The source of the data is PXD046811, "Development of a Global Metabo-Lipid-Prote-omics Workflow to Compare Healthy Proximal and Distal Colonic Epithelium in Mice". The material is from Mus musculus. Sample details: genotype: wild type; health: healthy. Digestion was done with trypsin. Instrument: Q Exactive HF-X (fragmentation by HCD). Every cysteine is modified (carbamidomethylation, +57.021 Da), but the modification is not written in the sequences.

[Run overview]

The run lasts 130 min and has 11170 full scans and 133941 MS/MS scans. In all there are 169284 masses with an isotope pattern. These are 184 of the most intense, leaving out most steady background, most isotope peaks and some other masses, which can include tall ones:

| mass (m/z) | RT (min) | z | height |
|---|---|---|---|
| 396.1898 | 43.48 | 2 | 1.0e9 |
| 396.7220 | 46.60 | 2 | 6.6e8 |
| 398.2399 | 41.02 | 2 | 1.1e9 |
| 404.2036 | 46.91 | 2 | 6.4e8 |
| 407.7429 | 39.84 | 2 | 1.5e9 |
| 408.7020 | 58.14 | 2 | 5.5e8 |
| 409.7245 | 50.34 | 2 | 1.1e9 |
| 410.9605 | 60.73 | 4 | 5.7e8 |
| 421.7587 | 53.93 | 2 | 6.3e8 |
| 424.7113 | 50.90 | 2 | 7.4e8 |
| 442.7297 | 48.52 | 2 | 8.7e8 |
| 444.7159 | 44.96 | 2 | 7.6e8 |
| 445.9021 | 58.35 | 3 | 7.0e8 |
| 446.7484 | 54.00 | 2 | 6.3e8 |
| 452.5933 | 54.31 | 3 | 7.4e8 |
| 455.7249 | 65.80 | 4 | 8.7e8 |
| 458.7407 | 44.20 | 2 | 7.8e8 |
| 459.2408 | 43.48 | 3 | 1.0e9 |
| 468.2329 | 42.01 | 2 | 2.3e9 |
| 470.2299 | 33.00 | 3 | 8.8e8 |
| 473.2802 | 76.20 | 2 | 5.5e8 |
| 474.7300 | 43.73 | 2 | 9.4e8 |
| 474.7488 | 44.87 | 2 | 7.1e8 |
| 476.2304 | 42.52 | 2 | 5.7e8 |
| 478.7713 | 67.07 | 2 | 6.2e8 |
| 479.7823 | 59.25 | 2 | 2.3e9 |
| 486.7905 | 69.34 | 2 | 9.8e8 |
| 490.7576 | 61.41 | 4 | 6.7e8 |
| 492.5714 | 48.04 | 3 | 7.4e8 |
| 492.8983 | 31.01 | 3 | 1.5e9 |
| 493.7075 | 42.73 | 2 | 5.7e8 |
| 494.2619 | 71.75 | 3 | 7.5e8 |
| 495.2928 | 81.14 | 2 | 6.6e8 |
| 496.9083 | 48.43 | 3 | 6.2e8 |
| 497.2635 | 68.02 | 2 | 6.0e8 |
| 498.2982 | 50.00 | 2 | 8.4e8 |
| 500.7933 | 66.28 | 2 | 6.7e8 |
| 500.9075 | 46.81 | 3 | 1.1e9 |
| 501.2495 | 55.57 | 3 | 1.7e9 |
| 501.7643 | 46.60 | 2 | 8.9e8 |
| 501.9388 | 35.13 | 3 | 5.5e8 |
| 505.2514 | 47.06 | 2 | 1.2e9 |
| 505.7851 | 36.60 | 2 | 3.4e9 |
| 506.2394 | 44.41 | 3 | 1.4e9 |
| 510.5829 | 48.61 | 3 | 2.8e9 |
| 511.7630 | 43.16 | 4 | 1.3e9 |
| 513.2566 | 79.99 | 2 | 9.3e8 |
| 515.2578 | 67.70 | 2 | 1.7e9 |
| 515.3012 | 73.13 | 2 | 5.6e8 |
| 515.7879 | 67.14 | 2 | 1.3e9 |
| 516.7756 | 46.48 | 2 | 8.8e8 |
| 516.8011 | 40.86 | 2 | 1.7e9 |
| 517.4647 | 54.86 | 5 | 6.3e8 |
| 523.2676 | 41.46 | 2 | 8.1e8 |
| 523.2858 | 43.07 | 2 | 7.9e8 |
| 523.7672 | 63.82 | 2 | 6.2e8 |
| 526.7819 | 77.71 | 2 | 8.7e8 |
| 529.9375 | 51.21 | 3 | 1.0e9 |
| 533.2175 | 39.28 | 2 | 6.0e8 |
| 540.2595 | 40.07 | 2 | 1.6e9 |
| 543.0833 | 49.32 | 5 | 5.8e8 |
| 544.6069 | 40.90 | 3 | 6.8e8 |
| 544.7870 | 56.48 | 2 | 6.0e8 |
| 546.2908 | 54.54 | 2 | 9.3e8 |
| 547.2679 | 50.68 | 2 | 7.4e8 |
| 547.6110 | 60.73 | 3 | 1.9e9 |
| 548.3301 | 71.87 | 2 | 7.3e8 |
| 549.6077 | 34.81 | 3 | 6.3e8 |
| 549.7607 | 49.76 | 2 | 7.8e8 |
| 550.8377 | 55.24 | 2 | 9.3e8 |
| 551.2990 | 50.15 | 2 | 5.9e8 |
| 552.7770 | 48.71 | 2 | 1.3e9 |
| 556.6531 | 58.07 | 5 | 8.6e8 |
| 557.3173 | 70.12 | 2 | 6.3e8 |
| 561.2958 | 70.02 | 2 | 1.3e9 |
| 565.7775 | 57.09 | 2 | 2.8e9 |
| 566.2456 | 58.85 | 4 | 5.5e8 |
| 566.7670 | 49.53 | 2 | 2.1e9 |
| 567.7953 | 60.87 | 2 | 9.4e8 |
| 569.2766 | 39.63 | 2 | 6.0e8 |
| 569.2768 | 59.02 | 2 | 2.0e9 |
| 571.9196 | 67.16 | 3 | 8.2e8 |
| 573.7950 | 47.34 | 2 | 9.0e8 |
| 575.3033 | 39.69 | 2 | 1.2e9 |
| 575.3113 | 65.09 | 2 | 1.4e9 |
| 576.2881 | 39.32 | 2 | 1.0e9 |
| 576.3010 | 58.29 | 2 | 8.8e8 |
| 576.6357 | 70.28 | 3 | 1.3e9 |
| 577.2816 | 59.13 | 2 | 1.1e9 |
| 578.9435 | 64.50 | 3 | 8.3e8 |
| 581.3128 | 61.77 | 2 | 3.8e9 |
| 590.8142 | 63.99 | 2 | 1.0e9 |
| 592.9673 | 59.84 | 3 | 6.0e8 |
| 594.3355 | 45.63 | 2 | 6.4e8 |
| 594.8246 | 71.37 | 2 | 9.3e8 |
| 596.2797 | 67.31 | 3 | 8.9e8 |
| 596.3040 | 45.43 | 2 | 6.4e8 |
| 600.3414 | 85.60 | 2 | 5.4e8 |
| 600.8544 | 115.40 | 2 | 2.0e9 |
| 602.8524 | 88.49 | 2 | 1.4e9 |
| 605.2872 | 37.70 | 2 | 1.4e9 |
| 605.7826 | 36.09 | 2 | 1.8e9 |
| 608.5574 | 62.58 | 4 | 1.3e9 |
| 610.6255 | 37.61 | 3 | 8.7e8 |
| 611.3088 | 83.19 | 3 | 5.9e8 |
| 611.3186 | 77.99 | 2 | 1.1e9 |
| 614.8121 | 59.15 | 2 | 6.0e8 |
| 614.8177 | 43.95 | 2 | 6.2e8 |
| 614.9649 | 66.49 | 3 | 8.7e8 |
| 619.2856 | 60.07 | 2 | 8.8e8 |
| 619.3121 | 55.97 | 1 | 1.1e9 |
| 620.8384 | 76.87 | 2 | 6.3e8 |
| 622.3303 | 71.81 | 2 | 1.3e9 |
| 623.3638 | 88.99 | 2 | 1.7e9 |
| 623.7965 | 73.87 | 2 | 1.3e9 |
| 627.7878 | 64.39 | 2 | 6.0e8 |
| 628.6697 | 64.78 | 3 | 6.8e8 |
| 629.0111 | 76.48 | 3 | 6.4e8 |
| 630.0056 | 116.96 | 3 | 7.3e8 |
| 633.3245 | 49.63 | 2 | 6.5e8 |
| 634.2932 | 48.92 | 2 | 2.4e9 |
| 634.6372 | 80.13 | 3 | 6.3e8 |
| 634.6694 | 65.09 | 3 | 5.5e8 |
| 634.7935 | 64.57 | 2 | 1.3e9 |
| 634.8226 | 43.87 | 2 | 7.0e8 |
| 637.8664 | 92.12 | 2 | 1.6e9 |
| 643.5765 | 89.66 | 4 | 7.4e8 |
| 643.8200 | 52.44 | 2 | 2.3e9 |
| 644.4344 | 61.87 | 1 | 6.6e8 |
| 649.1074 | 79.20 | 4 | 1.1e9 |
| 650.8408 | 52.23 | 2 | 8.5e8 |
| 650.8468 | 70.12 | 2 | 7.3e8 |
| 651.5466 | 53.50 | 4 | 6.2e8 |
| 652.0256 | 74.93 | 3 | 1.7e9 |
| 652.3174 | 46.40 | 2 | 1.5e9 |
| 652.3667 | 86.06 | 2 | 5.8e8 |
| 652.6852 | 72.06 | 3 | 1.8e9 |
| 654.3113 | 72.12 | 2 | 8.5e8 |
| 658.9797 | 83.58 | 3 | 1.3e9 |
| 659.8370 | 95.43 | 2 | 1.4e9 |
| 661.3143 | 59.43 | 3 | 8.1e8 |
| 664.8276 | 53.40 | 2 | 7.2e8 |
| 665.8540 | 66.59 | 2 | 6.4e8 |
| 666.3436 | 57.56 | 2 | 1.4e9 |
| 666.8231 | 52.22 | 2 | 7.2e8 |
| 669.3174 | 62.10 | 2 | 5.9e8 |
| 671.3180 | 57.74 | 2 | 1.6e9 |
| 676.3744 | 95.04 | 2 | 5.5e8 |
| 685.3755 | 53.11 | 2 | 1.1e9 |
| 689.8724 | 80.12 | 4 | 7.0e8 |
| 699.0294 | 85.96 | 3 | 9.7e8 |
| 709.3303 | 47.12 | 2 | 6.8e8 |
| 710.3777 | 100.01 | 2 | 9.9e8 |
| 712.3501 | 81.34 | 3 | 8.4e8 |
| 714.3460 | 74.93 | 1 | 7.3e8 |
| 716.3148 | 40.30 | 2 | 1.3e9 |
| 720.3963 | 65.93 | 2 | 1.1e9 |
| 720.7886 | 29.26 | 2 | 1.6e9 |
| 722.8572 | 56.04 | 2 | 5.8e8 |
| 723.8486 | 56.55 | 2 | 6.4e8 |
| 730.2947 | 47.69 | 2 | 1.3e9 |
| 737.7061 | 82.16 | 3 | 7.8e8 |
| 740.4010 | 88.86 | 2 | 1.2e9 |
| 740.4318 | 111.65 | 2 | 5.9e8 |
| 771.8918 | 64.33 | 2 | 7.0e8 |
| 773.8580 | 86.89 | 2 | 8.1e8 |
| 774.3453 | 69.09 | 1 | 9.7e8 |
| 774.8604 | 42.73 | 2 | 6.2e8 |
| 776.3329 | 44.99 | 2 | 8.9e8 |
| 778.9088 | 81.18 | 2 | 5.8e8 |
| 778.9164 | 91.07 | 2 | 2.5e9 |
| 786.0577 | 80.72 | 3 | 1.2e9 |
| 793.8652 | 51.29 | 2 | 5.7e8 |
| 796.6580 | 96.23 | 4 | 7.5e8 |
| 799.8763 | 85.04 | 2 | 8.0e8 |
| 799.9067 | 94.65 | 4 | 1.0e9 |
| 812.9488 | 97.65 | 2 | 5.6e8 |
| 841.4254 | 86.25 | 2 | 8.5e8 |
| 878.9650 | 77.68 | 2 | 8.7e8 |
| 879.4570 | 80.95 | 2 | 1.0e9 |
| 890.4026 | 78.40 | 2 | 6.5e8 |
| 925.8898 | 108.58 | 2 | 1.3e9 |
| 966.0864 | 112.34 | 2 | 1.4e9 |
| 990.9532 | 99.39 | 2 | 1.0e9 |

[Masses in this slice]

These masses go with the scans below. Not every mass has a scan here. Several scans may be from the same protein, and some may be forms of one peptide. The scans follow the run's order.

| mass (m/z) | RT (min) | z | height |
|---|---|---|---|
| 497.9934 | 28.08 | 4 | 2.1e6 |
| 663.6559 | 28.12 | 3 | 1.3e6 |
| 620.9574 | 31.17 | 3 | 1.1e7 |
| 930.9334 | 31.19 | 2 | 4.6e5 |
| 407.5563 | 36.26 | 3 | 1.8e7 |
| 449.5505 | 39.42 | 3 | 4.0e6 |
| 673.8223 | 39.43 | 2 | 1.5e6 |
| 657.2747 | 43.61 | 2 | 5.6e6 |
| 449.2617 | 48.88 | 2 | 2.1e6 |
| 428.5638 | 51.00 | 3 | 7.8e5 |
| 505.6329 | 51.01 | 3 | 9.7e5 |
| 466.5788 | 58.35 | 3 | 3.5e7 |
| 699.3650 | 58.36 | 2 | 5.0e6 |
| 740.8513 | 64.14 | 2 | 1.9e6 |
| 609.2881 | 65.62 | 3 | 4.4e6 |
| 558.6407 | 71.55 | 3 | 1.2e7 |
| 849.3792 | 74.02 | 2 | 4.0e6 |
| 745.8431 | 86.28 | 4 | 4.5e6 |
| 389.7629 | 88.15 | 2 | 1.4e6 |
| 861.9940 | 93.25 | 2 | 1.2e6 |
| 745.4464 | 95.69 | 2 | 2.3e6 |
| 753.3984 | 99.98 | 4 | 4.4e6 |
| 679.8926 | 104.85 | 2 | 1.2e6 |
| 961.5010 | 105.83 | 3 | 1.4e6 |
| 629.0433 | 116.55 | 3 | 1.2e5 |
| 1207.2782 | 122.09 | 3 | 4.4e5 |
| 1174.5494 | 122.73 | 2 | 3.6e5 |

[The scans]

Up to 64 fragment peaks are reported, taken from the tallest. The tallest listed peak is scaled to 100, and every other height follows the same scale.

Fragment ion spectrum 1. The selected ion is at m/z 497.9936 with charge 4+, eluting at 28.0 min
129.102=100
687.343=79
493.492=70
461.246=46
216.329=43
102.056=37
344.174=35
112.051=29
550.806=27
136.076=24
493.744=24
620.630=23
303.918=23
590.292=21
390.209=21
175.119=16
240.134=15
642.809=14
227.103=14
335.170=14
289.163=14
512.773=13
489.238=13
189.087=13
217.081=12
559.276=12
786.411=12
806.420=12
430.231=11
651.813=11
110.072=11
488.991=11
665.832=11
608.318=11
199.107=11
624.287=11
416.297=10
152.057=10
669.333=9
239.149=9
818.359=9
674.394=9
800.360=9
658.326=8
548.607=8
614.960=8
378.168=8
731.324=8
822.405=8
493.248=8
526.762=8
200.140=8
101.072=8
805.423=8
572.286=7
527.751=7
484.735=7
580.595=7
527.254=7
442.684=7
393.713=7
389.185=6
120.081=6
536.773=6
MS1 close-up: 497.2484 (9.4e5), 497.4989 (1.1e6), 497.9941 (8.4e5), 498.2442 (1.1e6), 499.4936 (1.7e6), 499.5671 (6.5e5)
Matched peaks: {"175.119": "y1 +R", "289.163": "y2 +N", "390.209": "y3 +T", "461.246": "y4 +A", "590.292": "y5 +E", "687.343": "y6 +P", "344.174": "y6(2+)", "786.411": "y7 +V", "393.713": "y7(2+)", "658.326": "y12(2+)", "200.140": "b2 +KA", "430.231": "b4 +TE", "559.276": "b5 +E", "731.324": "b7 +DG", "818.359": "b8 +S", "651.813": "b12(2+)", "572.286": "y5-H2O", "669.333": "y6-H2O", "335.170": "y6-H2O(2+)", "642.809": "b12-H2O(2+)", "493.492": "precursor-H2O(4+)", "493.744": "precursor-NH3(4+)", "189.087": "int(SE-CO)", "199.107": "int(PE-CO)", "217.081": "int(SE)", "227.103": "int(PE)", "101.072": "immonium Q", "102.056": "immonium E"}
Match: KATEEDGSEQKVPEATNR
Conf.: very high, 99%
Protein: Antithrombin-III (Serpinc1, P32261)

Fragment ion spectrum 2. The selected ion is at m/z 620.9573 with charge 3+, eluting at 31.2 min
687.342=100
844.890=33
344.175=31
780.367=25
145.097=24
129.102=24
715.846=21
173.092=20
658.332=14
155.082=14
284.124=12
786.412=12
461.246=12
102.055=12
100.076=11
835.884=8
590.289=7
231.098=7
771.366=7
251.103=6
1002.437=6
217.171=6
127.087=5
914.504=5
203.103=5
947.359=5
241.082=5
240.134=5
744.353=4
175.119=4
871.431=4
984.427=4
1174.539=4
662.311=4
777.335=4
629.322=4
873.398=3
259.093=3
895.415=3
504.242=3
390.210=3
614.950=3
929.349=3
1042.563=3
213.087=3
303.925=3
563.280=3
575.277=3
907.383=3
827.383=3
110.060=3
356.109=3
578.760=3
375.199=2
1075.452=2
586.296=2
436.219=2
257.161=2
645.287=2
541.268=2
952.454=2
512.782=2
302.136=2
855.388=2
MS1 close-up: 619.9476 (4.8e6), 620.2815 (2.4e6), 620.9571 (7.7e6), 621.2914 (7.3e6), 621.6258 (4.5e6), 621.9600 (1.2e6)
Relative to scan 1, this peptide measures about 128.10 Da lighter. The peaks in common include that scan's y1, y3, y4, y5, y6, y6(2+), y7 and y12(2+). Moved by the same mass: scan 1's b4 to 302.136 (b3 here).
Matched peaks: {"175.119": "y1 +R", "390.210": "y3 +TN", "461.246": "y4 +A", "590.289": "y5 +E", "687.342": "y6 +P", "344.175": "y6(2+)", "786.412": "y7 +V", "914.504": "y8 +K", "1042.563": "y9 +Q", "658.332": "y12(2+) +GSE", "715.846": "y13(2+) +D", "780.367": "y14(2+) +E", "844.890": "y15(2+) +E", "895.415": "y16(2+) +T", "173.092": "b2 +AT", "302.136": "b3 +E", "947.359": "b9", "1075.452": "b10 +K", "512.782": "y9-H2O(2+)", "771.366": "y14-H2O(2+)", "835.884": "y15-H2O(2+)", "155.082": "b2-H2O", "284.124": "b3-H2O", "929.349": "b9-H2O", "578.760": "b11-H2O(2+)", "145.097": "a2", "614.950": "precursor-H2O(3+)", "203.103": "int(TE-CO)", "213.087": "int(TE-H2O)", "231.098": "int(TE)", "241.082": "int(EE-H2O)", "257.161": "int(QK)", "259.093": "int(EE)", "102.055": "immonium E"}
Match: ATEEDGSEQKVPEATNR
Conf.: very high, 99%
Protein: Antithrombin-III (Serpinc1, P32261)

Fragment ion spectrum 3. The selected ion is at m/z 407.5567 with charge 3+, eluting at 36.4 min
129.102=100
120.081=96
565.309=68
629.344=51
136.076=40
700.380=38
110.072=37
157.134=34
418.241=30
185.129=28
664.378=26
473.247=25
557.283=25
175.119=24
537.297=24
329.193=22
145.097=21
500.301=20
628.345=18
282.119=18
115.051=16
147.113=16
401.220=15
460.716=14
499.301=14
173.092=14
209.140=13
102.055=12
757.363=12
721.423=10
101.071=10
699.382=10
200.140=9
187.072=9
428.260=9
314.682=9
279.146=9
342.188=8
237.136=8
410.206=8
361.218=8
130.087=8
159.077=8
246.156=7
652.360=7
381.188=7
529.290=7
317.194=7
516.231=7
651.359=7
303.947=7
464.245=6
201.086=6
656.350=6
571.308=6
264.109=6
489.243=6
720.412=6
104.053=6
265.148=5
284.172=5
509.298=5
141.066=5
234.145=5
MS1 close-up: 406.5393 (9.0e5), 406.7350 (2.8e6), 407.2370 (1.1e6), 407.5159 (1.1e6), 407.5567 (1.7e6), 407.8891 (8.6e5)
Matched peaks: {"175.119": "y1 +R", "246.156": "y2 +A", "317.194": "y3 +A", "418.241": "y4 +T", "565.309": "y5 +F", "664.378": "y6 +V", "401.220": "y7(2+) +H", "473.247": "y9(2+) +GS", "537.297": "y10(2+) +K", "557.283": "b5", "279.146": "b5(2+)", "656.350": "b6 +V", "464.245": "y9-H2O(2+)", "529.290": "a5", "264.109": "int(GSH-H2O)", "282.119": "int(GSH)", "381.188": "int(GSHV)", "110.072": "immonium H", "120.081": "immonium F"}
Match: FKGSHVFTAAR
Conf.: very high, 99%
Protein: Lupus La protein homolog (Ssb, P32067)

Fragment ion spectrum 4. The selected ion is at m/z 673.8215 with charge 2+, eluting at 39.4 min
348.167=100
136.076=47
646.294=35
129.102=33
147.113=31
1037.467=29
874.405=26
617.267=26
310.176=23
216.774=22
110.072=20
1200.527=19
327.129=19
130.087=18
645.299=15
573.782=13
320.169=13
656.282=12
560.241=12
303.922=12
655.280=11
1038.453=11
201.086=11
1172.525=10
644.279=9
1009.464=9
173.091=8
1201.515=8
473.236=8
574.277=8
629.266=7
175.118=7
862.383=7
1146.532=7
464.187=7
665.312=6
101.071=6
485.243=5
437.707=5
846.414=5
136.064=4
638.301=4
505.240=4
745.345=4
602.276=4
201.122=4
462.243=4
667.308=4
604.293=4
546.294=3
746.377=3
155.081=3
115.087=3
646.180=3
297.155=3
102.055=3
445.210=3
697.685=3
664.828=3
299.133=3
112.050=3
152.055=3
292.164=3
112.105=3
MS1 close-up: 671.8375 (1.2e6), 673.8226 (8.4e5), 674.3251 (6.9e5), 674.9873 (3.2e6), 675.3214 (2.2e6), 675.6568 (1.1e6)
Matched peaks: {"147.113": "y1 +K", "310.176": "y2 +Y", "473.236": "y3 +Y", "602.276": "y4 +E", "862.383": "y6 +PY", "573.782": "y9(2+) +AGR", "638.301": "y10(2+) +E", "201.086": "b2 +AE", "485.243": "b5 +AGR", "874.405": "b8 +PYE", "437.707": "b8(2+)", "1037.467": "b9 +Y", "1200.527": "b10 +Y", "129.102": "y1-H2O", "130.087": "y1-NH3", "292.164": "y2-H2O", "173.091": "a2", "1009.464": "a9", "1172.525": "a10", "664.828": "precursor-H2O(2+)", "665.312": "precursor-NH3(2+)", "102.055": "immonium E", "136.076": "immonium Y"}
Match: AEAGRPYEYYK
Conf.: very high, 99%
Protein: Ephrin-B1 (Efnb1, P52795)

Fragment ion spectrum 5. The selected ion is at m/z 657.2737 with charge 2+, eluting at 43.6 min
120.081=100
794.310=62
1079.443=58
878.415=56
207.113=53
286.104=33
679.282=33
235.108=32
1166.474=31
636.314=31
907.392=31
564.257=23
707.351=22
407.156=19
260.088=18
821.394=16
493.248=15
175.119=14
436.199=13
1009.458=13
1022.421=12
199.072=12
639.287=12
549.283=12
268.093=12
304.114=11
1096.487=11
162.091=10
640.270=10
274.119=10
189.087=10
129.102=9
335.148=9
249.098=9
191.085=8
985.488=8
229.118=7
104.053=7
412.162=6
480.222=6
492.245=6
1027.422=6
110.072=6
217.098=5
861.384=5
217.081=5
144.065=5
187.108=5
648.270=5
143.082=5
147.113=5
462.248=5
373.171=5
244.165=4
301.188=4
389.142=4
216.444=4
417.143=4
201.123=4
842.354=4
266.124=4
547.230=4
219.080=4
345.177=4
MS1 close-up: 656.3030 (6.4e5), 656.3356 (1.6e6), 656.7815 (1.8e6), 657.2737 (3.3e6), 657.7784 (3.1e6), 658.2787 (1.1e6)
Matched peaks: {"175.119": "y1 +R", "335.148": "y2 +C", "436.199": "y3 +T", "564.257": "y4 +Q", "679.282": "y5 +D", "794.310": "y6 +D", "907.392": "y7 +L", "1022.421": "y8 +D", "1079.443": "y9 +G", "1166.474": "y10 +S", "235.108": "b2 +FS", "407.156": "b4 +GD", "547.230": "y4-NH3", "217.098": "b2-H2O", "274.119": "b3-H2O", "389.142": "b4-H2O", "207.113": "a2", "648.270": "precursor-H2O(2+)", "201.123": "int(DL-CO)", "229.118": "int(DL)", "260.088": "int(SGD)", "373.171": "int(SGDL)", "120.081": "immonium F"}
Match: FSGDLDDQTCR
Conf.: very high, 99%
Protein: Lupus La protein homolog (Ssb, P32067)

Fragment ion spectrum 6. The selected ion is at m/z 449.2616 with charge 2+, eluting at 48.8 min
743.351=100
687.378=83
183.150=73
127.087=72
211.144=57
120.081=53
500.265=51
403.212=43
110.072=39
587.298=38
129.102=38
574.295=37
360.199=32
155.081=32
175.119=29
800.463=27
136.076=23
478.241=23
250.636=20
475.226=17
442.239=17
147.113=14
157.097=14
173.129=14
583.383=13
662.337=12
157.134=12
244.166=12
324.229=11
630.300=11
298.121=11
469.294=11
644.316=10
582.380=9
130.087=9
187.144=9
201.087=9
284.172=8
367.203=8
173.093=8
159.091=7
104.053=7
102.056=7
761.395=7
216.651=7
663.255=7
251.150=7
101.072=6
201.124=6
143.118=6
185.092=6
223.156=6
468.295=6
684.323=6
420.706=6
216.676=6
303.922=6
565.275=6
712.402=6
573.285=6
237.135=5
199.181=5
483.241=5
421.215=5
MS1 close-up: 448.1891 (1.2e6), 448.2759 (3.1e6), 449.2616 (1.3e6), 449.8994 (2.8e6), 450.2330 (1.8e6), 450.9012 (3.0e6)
Matched peaks: {"175.119": "y1 +R", "360.199": "y3 +GQ", "475.226": "y4 +D", "574.295": "y5 +V", "687.378": "y6 +L", "800.463": "y7 +L", "211.144": "b2 +PL", "324.229": "b3 +L", "183.150": "a2", "101.072": "immonium Q"}
Match: PLLVDGQR
Conf.: very high, 99%
Protein: Protein N-terminal asparagine amidohydrolase (Ntan1, Q64311)
Probably mixed in: GPSHVPSVSPPMR (3+), giving b2 155.081, y3 403.212, b5 478.241, y4 500.265, y5 587.298, b8 761.395

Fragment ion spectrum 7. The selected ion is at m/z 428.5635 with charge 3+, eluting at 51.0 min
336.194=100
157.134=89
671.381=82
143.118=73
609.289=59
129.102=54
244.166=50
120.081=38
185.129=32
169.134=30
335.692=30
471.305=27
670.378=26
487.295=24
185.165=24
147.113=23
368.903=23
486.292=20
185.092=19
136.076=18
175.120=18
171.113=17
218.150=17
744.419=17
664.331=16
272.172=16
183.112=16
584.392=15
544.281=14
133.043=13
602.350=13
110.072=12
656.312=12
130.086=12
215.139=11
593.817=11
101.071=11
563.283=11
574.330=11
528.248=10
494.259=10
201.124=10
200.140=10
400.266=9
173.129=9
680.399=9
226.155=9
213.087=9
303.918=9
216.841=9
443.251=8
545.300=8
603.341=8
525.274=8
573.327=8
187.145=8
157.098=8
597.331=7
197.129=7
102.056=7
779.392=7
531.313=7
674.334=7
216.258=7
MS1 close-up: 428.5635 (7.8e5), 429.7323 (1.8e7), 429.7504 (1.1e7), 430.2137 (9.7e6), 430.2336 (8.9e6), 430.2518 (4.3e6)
Matched peaks: {"175.120": "y1 +R", "272.172": "y2 +P", "400.266": "y3 +K", "471.305": "y4 +A", "584.392": "y5 +I", "744.419": "y6 +C", "544.281": "y9(2+) +DDI", "593.817": "y10(2+) +V", "197.129": "b2 +PV", "169.134": "a2", "133.043": "immonium C(cam)"}
Match: PVDDICIAKPR
Conf.: high, 90%
Protein: Antithrombin-III (Serpinc1, P32261)

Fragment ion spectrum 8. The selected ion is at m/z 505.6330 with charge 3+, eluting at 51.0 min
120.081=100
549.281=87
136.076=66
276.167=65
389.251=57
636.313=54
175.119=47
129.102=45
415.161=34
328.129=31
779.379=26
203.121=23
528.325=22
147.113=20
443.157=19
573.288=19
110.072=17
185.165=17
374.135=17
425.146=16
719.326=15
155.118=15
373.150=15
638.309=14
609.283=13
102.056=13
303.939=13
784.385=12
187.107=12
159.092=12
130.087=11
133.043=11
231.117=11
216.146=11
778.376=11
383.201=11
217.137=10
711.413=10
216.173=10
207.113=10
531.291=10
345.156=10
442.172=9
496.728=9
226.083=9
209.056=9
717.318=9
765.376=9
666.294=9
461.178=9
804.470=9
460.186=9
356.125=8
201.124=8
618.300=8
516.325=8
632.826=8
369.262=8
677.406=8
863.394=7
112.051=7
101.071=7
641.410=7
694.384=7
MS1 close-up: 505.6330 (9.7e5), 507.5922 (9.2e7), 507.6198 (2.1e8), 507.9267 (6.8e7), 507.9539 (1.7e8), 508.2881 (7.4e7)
Matched peaks: {"175.119": "y1 +R", "528.325": "y5", "641.410": "y6 +L", "804.470": "y7 +Y", "711.413": "b7", "694.384": "b7-NH3", "136.076": "immonium Y"}
Match: KANVNLAYLGAKPR
Conf.: high, 90%
Protein: RNA-binding protein 38 (Rbm38, Q62176) (or a close relative)

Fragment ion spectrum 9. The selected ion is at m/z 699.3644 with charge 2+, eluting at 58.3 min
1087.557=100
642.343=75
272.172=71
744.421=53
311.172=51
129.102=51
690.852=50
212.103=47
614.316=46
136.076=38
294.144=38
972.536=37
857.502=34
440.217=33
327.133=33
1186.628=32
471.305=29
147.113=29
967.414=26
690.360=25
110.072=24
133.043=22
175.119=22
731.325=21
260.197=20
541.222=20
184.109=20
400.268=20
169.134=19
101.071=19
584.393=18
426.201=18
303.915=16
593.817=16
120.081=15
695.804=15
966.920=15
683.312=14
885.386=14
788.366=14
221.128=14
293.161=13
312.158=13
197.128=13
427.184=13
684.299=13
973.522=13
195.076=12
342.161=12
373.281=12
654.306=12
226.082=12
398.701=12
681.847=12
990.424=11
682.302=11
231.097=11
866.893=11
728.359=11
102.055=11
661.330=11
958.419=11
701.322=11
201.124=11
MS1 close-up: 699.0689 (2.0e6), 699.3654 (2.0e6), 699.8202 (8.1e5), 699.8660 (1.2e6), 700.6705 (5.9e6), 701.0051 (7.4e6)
Against scan 7, this peptide measures about 114.05 Da heavier. The peaks in common include that scan's y1, y2, y3, y4, y5, y6 and y10(2+). Moved by the same mass: scan 7's b2 to 311.172 (b3 here).
Matched peaks: {"175.119": "y1 +R", "272.172": "y2 +P", "400.268": "y3 +K", "471.305": "y4 +A", "584.393": "y5 +I", "744.421": "y6 +C", "857.502": "y7 +I", "972.536": "y8 +D", "1087.557": "y9 +D", "1186.628": "y10 +V", "593.817": "y10(2+)", "642.343": "y11(2+) +P", "212.103": "b2 +NP", "311.172": "b3 +V", "426.201": "b4 +D", "541.222": "b5 +D", "654.306": "b6 +I", "195.076": "b2-NH3", "293.161": "b3-H2O", "294.144": "b3-NH3", "184.109": "a2", "690.360": "precursor-H2O(2+)", "690.852": "precursor-NH3(2+)", "169.134": "int(PV-CO)", "197.128": "int(PV)", "312.158": "int(PVD)", "427.184": "int(PVDD)", "133.043": "immonium C(cam)"}
Match: NPVDDICIAKPR
Conf.: very high, 99%
Protein: Antithrombin-III (Serpinc1, P32261)

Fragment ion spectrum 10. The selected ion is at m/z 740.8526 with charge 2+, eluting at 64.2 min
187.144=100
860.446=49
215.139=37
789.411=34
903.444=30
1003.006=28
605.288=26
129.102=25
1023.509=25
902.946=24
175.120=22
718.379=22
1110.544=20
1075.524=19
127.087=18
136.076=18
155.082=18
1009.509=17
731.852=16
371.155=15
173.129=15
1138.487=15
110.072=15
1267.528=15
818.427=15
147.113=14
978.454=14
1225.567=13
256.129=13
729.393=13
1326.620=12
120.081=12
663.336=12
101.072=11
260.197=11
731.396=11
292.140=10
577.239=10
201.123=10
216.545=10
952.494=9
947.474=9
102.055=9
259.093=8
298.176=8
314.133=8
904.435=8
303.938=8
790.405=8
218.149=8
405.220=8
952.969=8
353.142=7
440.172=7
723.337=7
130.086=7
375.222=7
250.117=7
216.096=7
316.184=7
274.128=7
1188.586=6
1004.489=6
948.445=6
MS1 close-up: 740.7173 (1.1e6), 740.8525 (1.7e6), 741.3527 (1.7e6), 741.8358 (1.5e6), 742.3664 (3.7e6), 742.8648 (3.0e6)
Matched peaks: {"175.120": "y1 +R", "605.288": "y5", "718.379": "y6 +I", "789.411": "y7 +A", "860.446": "y8 +A", "1023.509": "y9 +Y", "1110.544": "y10 +S", "1225.567": "y11 +D", "1326.620": "y12 +T", "155.082": "b2 +GP", "256.129": "b3 +T", "371.155": "b4 +D", "353.142": "b4-H2O", "440.172": "b5-H2O", "127.087": "a2", "731.852": "precursor-H2O(2+)", "314.133": "int(PTD)", "102.055": "immonium E", "136.076": "immonium Y"}
Match: GPTDSYAAISEVDR
Conf.: very high, 99%
Protein: Clathrin light chain A (Clta, O08585)

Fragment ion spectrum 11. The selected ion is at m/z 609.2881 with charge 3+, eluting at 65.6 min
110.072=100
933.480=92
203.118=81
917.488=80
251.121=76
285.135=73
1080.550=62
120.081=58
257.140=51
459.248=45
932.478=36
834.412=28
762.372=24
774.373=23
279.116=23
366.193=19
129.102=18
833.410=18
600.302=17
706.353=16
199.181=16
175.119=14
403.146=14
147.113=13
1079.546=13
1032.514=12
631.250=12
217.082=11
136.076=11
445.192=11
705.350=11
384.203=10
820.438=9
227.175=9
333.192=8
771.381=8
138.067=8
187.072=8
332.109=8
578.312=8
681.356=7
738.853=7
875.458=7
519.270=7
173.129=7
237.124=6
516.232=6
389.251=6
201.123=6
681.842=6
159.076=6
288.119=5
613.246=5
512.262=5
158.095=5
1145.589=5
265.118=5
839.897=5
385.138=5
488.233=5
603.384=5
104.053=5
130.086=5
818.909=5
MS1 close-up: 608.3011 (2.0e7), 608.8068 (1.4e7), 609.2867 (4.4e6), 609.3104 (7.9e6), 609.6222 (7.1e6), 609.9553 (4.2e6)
Matched peaks: {"147.113": "y1 +K", "389.251": "y3 +NK", "603.384": "y5 +TL", "820.438": "y7 +GC", "917.488": "y8 +P", "459.248": "y8(2+)", "1032.514": "y9 +D", "1145.589": "y10 +L", "738.853": "y13(2+) +DTD", "774.373": "y14(2+) +A", "839.897": "y15(2+) +M", "279.116": "b2 +FM", "129.102": "y1-H2O", "130.086": "y1-NH3", "251.121": "a2", "288.119": "int(ADT)", "332.109": "int(DTD)", "403.146": "int(ADTD)", "445.192": "int(DTDL)", "104.053": "immonium M", "120.081": "immonium F"}
Match: FMADTDLDPGCTLNKK
Conf.: very high, 99%
Protein: Threonine--tRNA ligase 1, cytoplasmic (Tars1, Q9D0R2)

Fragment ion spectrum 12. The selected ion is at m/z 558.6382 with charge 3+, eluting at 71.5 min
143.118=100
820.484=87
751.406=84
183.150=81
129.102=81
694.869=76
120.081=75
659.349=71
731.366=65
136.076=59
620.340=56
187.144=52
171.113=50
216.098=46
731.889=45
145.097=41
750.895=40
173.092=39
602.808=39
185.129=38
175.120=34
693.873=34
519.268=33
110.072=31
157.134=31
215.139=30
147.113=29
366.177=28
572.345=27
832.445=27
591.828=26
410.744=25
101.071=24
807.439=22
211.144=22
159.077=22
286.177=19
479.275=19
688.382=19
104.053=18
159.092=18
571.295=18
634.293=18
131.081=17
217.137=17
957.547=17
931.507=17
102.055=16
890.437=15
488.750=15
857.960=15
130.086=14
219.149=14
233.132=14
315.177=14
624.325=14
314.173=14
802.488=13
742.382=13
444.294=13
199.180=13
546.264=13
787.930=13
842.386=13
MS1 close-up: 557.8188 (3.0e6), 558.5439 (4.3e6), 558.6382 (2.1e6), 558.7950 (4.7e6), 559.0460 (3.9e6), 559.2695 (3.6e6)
Matched peaks: {"175.120": "y1 +R", "488.750": "y8(2+)", "546.264": "y9(2+) +D", "602.808": "y10(2+) +L", "659.349": "y11(2+) +L", "694.869": "y12(2+) +A", "751.406": "y13(2+) +L", "173.092": "b2 +TA", "286.177": "b3 +L", "145.097": "a2", "102.055": "immonium E", "136.076": "immonium Y"}
Match: TALALLDRPNEYAAR
Conf.: very high, 99%
Protein: Annexin A13 (Anxa13, Q99JG3)

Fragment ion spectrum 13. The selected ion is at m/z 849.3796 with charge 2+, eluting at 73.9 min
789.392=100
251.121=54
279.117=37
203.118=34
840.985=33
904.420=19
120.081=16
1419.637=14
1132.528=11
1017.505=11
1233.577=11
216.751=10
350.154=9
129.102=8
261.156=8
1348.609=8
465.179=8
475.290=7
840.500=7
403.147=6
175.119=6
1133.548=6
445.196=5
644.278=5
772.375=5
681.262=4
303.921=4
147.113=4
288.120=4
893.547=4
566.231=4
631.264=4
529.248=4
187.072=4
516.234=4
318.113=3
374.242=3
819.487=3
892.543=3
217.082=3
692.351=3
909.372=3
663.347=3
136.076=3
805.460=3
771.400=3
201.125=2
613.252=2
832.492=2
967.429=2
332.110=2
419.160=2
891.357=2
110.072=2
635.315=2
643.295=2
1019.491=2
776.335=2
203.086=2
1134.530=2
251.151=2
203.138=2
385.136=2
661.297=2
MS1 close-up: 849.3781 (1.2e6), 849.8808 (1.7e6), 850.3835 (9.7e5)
Against scan 11, this peptide measures about 128.10 Da lighter. The peaks in common include that scan's b2 and y1. Shifted by that mass: that scan's y3 to 261.156 (y2 here), y5 to 475.290 (y4 here), y7 to 692.351 (y6 here), y8 to 789.392 (y7 here), y9 to 904.420 (y8 here).
Matched peaks: {"147.113": "y1 +K", "261.156": "y2 +N", "374.242": "y3 +L", "475.290": "y4 +T", "635.315": "y5 +C", "692.351": "y6 +G", "789.392": "y7 +P", "904.420": "y8 +D", "1017.505": "y9 +L", "1132.528": "y10 +D", "1233.577": "y11 +T", "1348.609": "y12 +D", "1419.637": "y13 +A", "279.117": "b2 +FM", "350.154": "b3 +A", "465.179": "b4 +D", "566.231": "b5 +T", "681.262": "b6 +D", "909.372": "b8 +LD", "129.102": "y1-H2O", "772.375": "y7-NH3", "776.335": "b7-H2O", "891.357": "b8-H2O", "251.121": "a2", "187.072": "int(AD)", "203.086": "int(MA)", "217.082": "int(DT)", "288.120": "int(ADT)", "318.113": "int(MAD)", "332.110": "int(DTD)", "403.147": "int(ADTD)", "419.160": "int(MADT)", "445.196": "int(DTDL)", "529.248": "int(PGCTL)", "120.081": "immonium F"}
Match: FMADTDLDPGCTLNK
Conf.: very high, 99%
Protein: Threonine--tRNA ligase 1, cytoplasmic (Tars1, Q9D0R2)

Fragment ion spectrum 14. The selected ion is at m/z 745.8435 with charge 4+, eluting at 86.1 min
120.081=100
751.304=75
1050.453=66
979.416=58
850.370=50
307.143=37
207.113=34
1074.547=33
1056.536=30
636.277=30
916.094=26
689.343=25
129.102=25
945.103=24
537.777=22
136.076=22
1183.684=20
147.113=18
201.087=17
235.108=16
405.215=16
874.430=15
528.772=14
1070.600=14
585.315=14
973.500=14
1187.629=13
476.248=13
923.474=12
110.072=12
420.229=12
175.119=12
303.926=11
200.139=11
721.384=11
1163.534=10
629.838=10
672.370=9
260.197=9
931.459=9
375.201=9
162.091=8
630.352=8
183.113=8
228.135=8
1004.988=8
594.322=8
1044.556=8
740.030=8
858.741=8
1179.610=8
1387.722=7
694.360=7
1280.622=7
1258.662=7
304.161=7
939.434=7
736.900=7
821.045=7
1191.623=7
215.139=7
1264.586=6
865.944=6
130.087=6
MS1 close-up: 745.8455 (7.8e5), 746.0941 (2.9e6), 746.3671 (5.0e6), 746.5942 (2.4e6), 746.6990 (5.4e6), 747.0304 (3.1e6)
Matched peaks: {"147.113": "y1 +K", "260.197": "y2 +I", "931.459": "y8", "1044.556": "y9 +L", "1191.623": "y10 +F", "721.384": "y12(2+) +LH", "821.045": "y20(3+)", "858.741": "y21(3+) +L", "916.094": "y23(3+) +GD", "945.103": "y24(3+) +S", "235.108": "b2 +FS", "129.102": "y1-H2O", "130.087": "y1-NH3", "207.113": "a2", "110.072": "immonium H", "120.081": "immonium F"}
Match: FSGDLDDQTCREDLHFLFSNHGEIK
Conf.: high, 90%
Protein: Lupus La protein homolog (Ssb, P32067)

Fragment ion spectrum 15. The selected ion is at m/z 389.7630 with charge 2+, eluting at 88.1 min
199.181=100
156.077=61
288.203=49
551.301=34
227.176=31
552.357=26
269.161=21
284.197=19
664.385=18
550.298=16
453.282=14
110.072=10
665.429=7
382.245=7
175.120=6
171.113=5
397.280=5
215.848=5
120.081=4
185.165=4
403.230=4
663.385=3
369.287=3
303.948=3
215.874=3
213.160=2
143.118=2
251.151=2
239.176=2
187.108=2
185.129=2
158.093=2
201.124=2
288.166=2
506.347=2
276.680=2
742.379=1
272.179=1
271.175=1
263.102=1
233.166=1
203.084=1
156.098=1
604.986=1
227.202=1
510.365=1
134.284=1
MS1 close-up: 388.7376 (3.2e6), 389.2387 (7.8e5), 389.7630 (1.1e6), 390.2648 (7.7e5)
Matched peaks: {"156.077": "y1 +H", "269.161": "y2 +L", "382.245": "y3 +L", "453.282": "y4 +A", "276.680": "y5(2+) +V", "665.429": "y6 +L", "227.176": "b2 +LL", "397.280": "b4 +VA", "510.365": "b5 +L", "251.151": "y2-H2O", "199.181": "a2", "369.287": "a4", "143.118": "int(VA-CO)", "171.113": "int(VA)", "185.129": "int(AL)", "185.165": "int(LV-CO)", "213.160": "int(LV)", "284.197": "int(LVA)", "110.072": "immonium H"}
Match: LLVALLH
Conf.: very high, 99%
Protein: Annexin A13 (Anxa13, Q99JG3)

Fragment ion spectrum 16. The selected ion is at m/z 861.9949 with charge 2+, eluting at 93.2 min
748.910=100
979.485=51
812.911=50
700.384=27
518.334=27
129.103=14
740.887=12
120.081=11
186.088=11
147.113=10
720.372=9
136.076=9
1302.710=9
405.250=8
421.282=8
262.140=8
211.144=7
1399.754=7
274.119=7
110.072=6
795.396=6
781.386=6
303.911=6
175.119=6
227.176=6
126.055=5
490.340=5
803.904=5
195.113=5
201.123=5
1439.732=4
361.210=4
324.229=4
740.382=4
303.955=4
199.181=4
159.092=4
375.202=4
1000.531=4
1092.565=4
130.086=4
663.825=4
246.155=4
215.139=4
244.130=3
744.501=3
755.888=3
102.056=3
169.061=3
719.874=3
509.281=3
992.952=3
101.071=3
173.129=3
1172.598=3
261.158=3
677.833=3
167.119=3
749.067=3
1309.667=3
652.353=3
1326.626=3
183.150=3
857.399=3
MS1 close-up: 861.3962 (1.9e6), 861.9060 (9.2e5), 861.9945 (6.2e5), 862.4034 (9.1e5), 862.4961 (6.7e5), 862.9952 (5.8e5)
Matched peaks: {"175.119": "y1 +R", "246.155": "y2 +A", "375.202": "y3 +E", "781.386": "y7", "979.485": "y9 +PT", "1092.565": "y10 +I", "1302.710": "y12 +PL", "1399.754": "y13 +P", "700.384": "y13(2+)", "748.910": "y14(2+) +P", "227.176": "b2 +IL", "324.229": "b3 +P", "421.282": "b4 +P", "518.334": "b5 +P", "744.501": "b7 +LI", "199.181": "a2", "490.340": "a5", "167.119": "int(PP-CO)", "183.150": "int(LP-CO)", "195.113": "int(PP)", "211.144": "int(LP)", "405.250": "int(LPPP)", "102.056": "immonium E"}
Match: ILPPPLIPTPPPDEAR
Conf.: very high, 99%
Protein: Sorting nexin-15 (Snx15, Q91WE1)

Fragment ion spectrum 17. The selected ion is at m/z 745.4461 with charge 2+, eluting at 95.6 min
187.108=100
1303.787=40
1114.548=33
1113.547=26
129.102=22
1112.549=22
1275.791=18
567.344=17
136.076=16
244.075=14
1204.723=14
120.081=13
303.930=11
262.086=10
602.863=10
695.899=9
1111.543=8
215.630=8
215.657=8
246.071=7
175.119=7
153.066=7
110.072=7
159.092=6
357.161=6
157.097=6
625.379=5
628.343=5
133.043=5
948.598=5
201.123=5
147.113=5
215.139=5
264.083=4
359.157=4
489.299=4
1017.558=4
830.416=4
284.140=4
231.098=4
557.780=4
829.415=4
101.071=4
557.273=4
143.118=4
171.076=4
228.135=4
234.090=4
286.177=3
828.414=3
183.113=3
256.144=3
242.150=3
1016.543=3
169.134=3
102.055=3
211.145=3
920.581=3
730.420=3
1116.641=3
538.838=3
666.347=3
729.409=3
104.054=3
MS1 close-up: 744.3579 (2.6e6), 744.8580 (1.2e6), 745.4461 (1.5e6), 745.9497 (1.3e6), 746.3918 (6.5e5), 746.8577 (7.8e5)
Matched peaks: {"187.108": "y2 +PA", "286.177": "y3 +V", "157.097": "b2 +GV", "228.135": "b3 +A", "625.379": "b7", "948.598": "b10 +PLL", "538.838": "b11(2+) +Q", "567.344": "b12(2+) +G", "1204.723": "b13 +A", "602.863": "b13(2+)", "1303.787": "b14 +V", "129.102": "a2", "1275.791": "a14", "242.150": "int(GAL)", "101.071": "immonium Q"}
Match: GVAGALRPLLQGAVPA
Conf.: very high, 99%
Protein: Cytochrome b-c1 complex subunit Rieske, mitochondrial (Uqcrfs1, Q9CR68)

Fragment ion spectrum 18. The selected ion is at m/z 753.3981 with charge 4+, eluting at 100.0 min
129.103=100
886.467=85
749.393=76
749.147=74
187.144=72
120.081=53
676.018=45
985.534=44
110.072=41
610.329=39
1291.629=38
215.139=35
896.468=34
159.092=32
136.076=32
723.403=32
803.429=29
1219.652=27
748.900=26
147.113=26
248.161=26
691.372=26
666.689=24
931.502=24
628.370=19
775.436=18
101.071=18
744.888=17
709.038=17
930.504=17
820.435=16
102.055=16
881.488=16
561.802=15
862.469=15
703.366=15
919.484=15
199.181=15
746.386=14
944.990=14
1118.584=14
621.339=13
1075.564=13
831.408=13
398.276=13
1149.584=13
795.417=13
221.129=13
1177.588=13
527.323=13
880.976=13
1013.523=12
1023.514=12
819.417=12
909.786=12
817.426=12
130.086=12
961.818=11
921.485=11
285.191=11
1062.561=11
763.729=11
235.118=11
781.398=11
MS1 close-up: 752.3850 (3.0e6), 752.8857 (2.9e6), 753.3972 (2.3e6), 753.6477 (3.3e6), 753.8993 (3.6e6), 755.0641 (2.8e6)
Matched peaks: {"147.113": "y1 +K", "248.161": "y2 +T", "723.403": "y6", "886.467": "y7 +Y", "985.534": "y8 +V", "561.802": "y9(2+) +H", "1219.652": "y10 +P", "610.329": "y10(2+)", "703.366": "y11(2+) +W", "880.976": "y14(2+) +NKI", "931.502": "y15(2+) +T", "621.339": "y15(3+)", "1118.584": "y19(2+)", "285.191": "b3 +KGV", "398.276": "b4 +L", "527.323": "b5 +E", "628.370": "b6 +T", "775.436": "b7 +F", "862.469": "b8 +S", "919.484": "b9 +G", "1149.584": "b11 +TE", "803.429": "b15(2+)", "896.468": "b16(2+) +W", "944.990": "b17(2+) +P", "1013.523": "b18(2+) +H", "676.018": "b18(3+)", "709.038": "b19(3+) +V", "129.103": "y1-H2O", "130.086": "y1-NH3", "748.900": "precursor-H2O(4+)", "749.147": "precursor-NH3(4+)", "235.118": "int(PH)", "101.071": "immonium Q", "102.055": "immonium E", "110.072": "immonium H", "120.081": "immonium F", "136.076": "immonium Y", "159.092": "immonium W", "749.393": "precursor-NH3(4+) isotope"}
Match: KGVLETFSGTETNKIWPHVYSFLQTK
Conf.: very high, 99%
Protein: GTP:AMP phosphotransferase AK3, mitochondrial (Ak3, Q9WTP7)

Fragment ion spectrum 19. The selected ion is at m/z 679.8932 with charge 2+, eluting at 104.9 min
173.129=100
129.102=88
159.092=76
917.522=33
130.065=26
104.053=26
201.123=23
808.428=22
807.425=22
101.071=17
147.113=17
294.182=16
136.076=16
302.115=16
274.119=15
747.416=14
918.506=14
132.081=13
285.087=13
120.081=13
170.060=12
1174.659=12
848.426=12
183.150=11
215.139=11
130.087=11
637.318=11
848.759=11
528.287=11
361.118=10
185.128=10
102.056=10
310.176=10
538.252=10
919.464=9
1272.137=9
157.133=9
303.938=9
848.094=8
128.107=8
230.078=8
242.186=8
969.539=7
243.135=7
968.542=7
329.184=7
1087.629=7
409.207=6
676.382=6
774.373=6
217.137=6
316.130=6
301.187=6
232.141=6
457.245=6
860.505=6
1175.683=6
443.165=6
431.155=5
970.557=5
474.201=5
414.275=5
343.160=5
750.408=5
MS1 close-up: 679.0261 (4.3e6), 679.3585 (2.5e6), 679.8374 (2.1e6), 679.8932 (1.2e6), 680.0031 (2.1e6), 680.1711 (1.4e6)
Matched peaks: {"232.141": "y2 +GR", "676.382": "y5 +W[+31.9898]II", "747.416": "y6 +A", "860.505": "y7 +L", "917.522": "y8 +G", "1087.629": "y10 +GL", "1174.659": "y11 +S", "185.128": "b2 +IA", "329.184": "b4 +SG", "157.133": "a2", "301.187": "a4", "159.092": "immonium W"}
Match: IASGLGLAW[+31.9898]IIGR
Conf.: moderate, 70%
Protein: Glutathione S-transferase 3, mitochondrial (Mgst3, Q9CPU4), if the peptide is right

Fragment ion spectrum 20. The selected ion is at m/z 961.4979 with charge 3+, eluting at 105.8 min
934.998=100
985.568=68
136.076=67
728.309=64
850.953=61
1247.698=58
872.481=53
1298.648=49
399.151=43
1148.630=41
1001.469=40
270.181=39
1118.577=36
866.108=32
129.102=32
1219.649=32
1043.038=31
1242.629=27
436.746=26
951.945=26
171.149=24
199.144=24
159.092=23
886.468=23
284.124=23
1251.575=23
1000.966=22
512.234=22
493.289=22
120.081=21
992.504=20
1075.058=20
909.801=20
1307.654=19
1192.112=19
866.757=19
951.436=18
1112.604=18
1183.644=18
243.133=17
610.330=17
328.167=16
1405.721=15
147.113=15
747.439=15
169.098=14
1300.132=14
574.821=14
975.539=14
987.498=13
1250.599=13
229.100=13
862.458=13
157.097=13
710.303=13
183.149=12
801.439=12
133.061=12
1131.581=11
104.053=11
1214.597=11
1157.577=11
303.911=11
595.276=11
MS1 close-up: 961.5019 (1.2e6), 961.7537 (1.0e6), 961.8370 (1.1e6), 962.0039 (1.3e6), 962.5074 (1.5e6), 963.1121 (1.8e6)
Against scan 18, the neutral mass is about 128.09 Da lighter. Shared peaks include that scan's y1, y7, y10, y10(2+) and y19(2+). Shifted by that mass: that scan's b3 to 157.097 (b2 here), b4 to 270.181 (b3 here).
Matched peaks: {"147.113": "y1 +K", "886.468": "y7", "1219.649": "y10 +PHV", "610.330": "y10(2+)", "1405.721": "y11 +W", "1075.058": "y18(2+)", "1118.577": "y19(2+) +S", "1192.112": "y20(2+) +F", "1242.629": "y21(2+) +T", "157.097": "b2 +GV", "270.181": "b3 +L", "1298.648": "y22-NH3(2+)", "129.102": "a2", "120.081": "immonium F", "136.076": "immonium Y", "159.092": "immonium W"}
Match: GVLETFSGTETNKIWPHVYSFLQTK
Conf.: high, 90%
Protein: GTP:AMP phosphotransferase AK3, mitochondrial (Ak3, Q9WTP7)
Probably mixed in: KGSITSVQAIYVPADDLTDPAPATTFAHLDATTVLSR (4+), giving y7 747.439, b9 872.481, b10 985.568, y10 1112.604, b11 1148.630, y11 1183.644, b12 1247.698

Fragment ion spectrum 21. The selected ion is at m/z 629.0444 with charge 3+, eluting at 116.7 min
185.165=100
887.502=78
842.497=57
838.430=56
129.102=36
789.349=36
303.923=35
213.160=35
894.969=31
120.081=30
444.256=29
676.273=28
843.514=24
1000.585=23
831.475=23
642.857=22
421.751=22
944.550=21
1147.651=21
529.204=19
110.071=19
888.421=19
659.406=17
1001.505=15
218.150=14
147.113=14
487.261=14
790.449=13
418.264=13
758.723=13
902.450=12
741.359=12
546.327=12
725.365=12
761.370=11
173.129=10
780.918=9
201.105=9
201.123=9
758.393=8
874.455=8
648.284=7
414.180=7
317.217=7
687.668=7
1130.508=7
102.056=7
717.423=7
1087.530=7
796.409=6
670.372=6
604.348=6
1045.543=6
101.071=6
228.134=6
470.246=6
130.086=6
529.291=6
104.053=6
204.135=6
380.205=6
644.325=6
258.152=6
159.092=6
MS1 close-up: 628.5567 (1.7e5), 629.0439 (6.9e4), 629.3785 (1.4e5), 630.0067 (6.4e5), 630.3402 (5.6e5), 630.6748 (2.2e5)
Matched peaks: {"147.113": "y1 +K", "173.129": "y3(2+) +VV", "842.497": "y8", "421.751": "y8(2+)", "604.348": "b6", "717.423": "b7 +L", "831.475": "b8 +N", "944.550": "b9 +L", "129.102": "y1-H2O", "130.086": "y1-NH3", "102.056": "immonium E", "120.081": "immonium F"}
Match: KAFGSILNLVPLAESVVK
Conf.: high, 90%
Protein: Thymidine kinase, cytosolic (Tk1, P04184)
Probably mixed in: VLDFEHFLPMLQTVAK (3+), giving b2 213.160, y2 218.150, y3 317.217, y4 418.264, y5 546.327, y6 659.406, b6 741.359, y7 790.449, y8 887.502, b7 888.421, y9 1000.585, b8 1001.505, y10 1147.651

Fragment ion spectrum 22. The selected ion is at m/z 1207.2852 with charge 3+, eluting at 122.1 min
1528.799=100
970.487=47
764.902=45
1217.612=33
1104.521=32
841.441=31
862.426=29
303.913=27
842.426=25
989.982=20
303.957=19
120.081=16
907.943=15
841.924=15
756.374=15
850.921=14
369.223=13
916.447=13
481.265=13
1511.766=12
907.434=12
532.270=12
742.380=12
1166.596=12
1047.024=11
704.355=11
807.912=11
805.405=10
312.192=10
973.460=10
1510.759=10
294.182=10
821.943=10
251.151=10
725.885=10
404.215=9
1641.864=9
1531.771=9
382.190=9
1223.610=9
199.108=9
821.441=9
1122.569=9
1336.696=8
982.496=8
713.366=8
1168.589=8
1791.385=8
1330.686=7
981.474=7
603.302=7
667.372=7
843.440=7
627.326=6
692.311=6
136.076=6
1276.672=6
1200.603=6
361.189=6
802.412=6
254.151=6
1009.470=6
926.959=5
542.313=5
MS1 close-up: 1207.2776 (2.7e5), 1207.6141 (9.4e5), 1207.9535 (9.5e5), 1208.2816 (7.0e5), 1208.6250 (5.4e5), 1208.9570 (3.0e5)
Matched peaks: {"404.215": "y3 +QEK", "532.270": "y4 +Q", "603.302": "y5 +A", "704.355": "y6 +T", "805.405": "y7 +T", "862.426": "y8 +G", "1104.521": "y10 +NQ", "1217.612": "y11 +L", "1330.686": "y12 +L", "1528.799": "y14 +PT", "764.902": "y14(2+)", "1641.864": "y15 +I", "821.441": "y15(2+)", "251.151": "b2 +LH", "382.190": "b3 +M", "481.265": "b4 +V", "742.380": "b6 +NF", "841.441": "b7 +V", "970.487": "b8 +E", "1166.596": "b10 +PV", "1223.610": "b11 +G", "1336.696": "b12 +L", "725.885": "b13(2+) +N", "850.921": "b15(2+) +YS", "916.447": "b16(2+) +M", "989.982": "b17(2+) +F", "973.460": "y9-NH3", "1200.603": "y11-NH3", "1510.759": "y14-H2O", "1511.766": "y14-NH3", "756.374": "y14-NH3(2+)", "841.924": "b15-H2O(2+)", "842.426": "b15-NH3(2+)", "907.434": "b16-H2O(2+)", "907.943": "b16-NH3(2+)", "981.474": "b17-NH3(2+)", "199.108": "int(PT)", "254.151": "int(PVG)", "294.182": "int(IPT-H2O)", "312.192": "int(IPT)", "361.189": "int(VNF)", "667.372": "int(PTLLNQ)", "120.081": "immonium F", "136.076": "immonium Y", "821.943": "y15(2+) isotope"}
Match: LHMVNFVEPVGLNYSMFIPTLLNQGTTAQQEK
Conf.: very high, 99%
Protein: Peroxisomal acyl-coenzyme A oxidase 1 (Acox1, Q9R0H0)

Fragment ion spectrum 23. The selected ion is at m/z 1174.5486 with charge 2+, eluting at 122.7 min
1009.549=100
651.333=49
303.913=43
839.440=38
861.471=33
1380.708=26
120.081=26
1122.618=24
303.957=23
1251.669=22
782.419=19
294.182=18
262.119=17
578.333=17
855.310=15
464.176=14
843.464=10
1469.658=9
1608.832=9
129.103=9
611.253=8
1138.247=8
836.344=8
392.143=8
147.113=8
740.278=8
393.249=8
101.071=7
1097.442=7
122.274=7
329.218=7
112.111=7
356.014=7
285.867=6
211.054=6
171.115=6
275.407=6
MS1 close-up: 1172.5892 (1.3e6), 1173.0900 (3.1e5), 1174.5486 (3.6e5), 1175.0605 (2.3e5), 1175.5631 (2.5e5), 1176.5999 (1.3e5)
Matched peaks: {"147.113": "y1 +K", "294.182": "y2 +F", "393.249": "y3 +V", "578.333": "y5 +GQ", "782.419": "y7 +GF", "839.440": "y8 +G", "1009.549": "y10 +GL", "1122.618": "y11 +I", "1251.669": "y12 +E", "1380.708": "y13 +E", "1608.832": "y15 +DI", "262.119": "b2 +FN", "464.176": "b4 +SD", "611.253": "b5 +F", "740.278": "b6 +E", "855.310": "b7 +D", "1097.442": "b9 +IE", "129.103": "y1-H2O", "171.115": "int(IG)", "392.143": "int(DFE)", "101.071": "immonium Q", "120.081": "immonium F"}
Match: FNSDFEDIEEIGLGGFGQVFK
Conf.: high, 90%
Protein: Interferon-induced, double-stranded RNA-activated protein kinase (Eif2ak2, Q03963)

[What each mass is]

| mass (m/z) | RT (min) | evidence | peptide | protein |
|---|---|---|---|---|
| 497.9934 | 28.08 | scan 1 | KATEEDGSEQKVPEATNR | Serpinc1 |
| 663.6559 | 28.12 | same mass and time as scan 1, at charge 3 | KATEEDGSEQKVPEATNR | Serpinc1 |
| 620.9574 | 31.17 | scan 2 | ATEEDGSEQKVPEATNR | Serpinc1 |
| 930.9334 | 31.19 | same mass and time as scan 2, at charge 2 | ATEEDGSEQKVPEATNR | Serpinc1 |
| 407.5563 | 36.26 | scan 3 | FKGSHVFTAAR | Ssb |
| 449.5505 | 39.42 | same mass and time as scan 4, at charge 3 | AEAGRPYEYYK | Efnb1 |
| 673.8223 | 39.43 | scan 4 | AEAGRPYEYYK | Efnb1 |
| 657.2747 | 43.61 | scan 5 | FSGDLDDQTCR | Ssb |
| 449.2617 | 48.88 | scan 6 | PLLVDGQR | Ntan1 |
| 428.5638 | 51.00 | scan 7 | PVDDICIAKPR | Serpinc1 |
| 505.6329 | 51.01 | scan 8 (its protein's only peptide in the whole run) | KANVNLAYLGAKPR | Rbm38 (or a close relative) (rests on one peptide) |
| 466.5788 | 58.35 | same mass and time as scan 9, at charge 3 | NPVDDICIAKPR | Serpinc1 |
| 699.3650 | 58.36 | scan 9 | NPVDDICIAKPR | Serpinc1 |
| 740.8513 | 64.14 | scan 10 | GPTDSYAAISEVDR | Clta |
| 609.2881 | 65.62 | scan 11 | FMADTDLDPGCTLNKK | Tars1 |
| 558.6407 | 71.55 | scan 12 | TALALLDRPNEYAAR | Anxa13 |
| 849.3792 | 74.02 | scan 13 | FMADTDLDPGCTLNK | Tars1 |
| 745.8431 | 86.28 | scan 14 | FSGDLDDQTCREDLHFLFSNHGEIK | Ssb |
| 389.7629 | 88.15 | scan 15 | LLVALLH | Anxa13 |
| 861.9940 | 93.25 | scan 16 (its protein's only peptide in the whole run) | ILPPPLIPTPPPDEAR | Snx15 (rests on one peptide) |
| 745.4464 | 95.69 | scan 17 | GVAGALRPLLQGAVPA | Uqcrfs1 |
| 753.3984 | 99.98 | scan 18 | KGVLETFSGTETNKIWPHVYSFLQTK | Ak3 |
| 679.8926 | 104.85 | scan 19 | IASGLGLAW[+31.9898]IIGR (uncertain) | Mgst3, if the peptide is right |
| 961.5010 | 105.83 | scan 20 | GVLETFSGTETNKIWPHVYSFLQTK | Ak3 |
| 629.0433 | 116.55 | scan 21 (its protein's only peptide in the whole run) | KAFGSILNLVPLAESVVK | Tk1 (rests on one peptide) |
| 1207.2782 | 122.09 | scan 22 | LHMVNFVEPVGLNYSMFIPTLLNQGTTAQQEK | Acox1 |
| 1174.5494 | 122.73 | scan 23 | FNSDFEDIEEIGLGGFGQVFK | Eif2ak2 |

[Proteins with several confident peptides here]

- Scans 1, 2, 7 and 9: 4 peptides of Antithrombin-III (Serpinc1, P32261). These scans cover residues 35-46 and 62-79 of its 465 residues.
- Scans 3, 5 and 14: 3 peptides of Lupus La protein homolog (Ssb, P32067). These scans cover residues 235-259 and 339-349 of its 415 residues.
- Scans 11 and 13: 2 peptides of Threonine--tRNA ligase 1, cytoplasmic (Tars1, Q9D0R2). These scans cover residues 645-660 of its 722 residues.
- Scans 12 and 15: 2 peptides of Annexin A13 (Anxa13, Q99JG3). These scans cover residues 80-94 and 311-317 of its 317 residues.
- Scans 18 and 20: 2 peptides of GTP:AMP phosphotransferase AK3, mitochondrial (Ak3, Q9WTP7). These scans cover residues 190-215 of its 227 residues.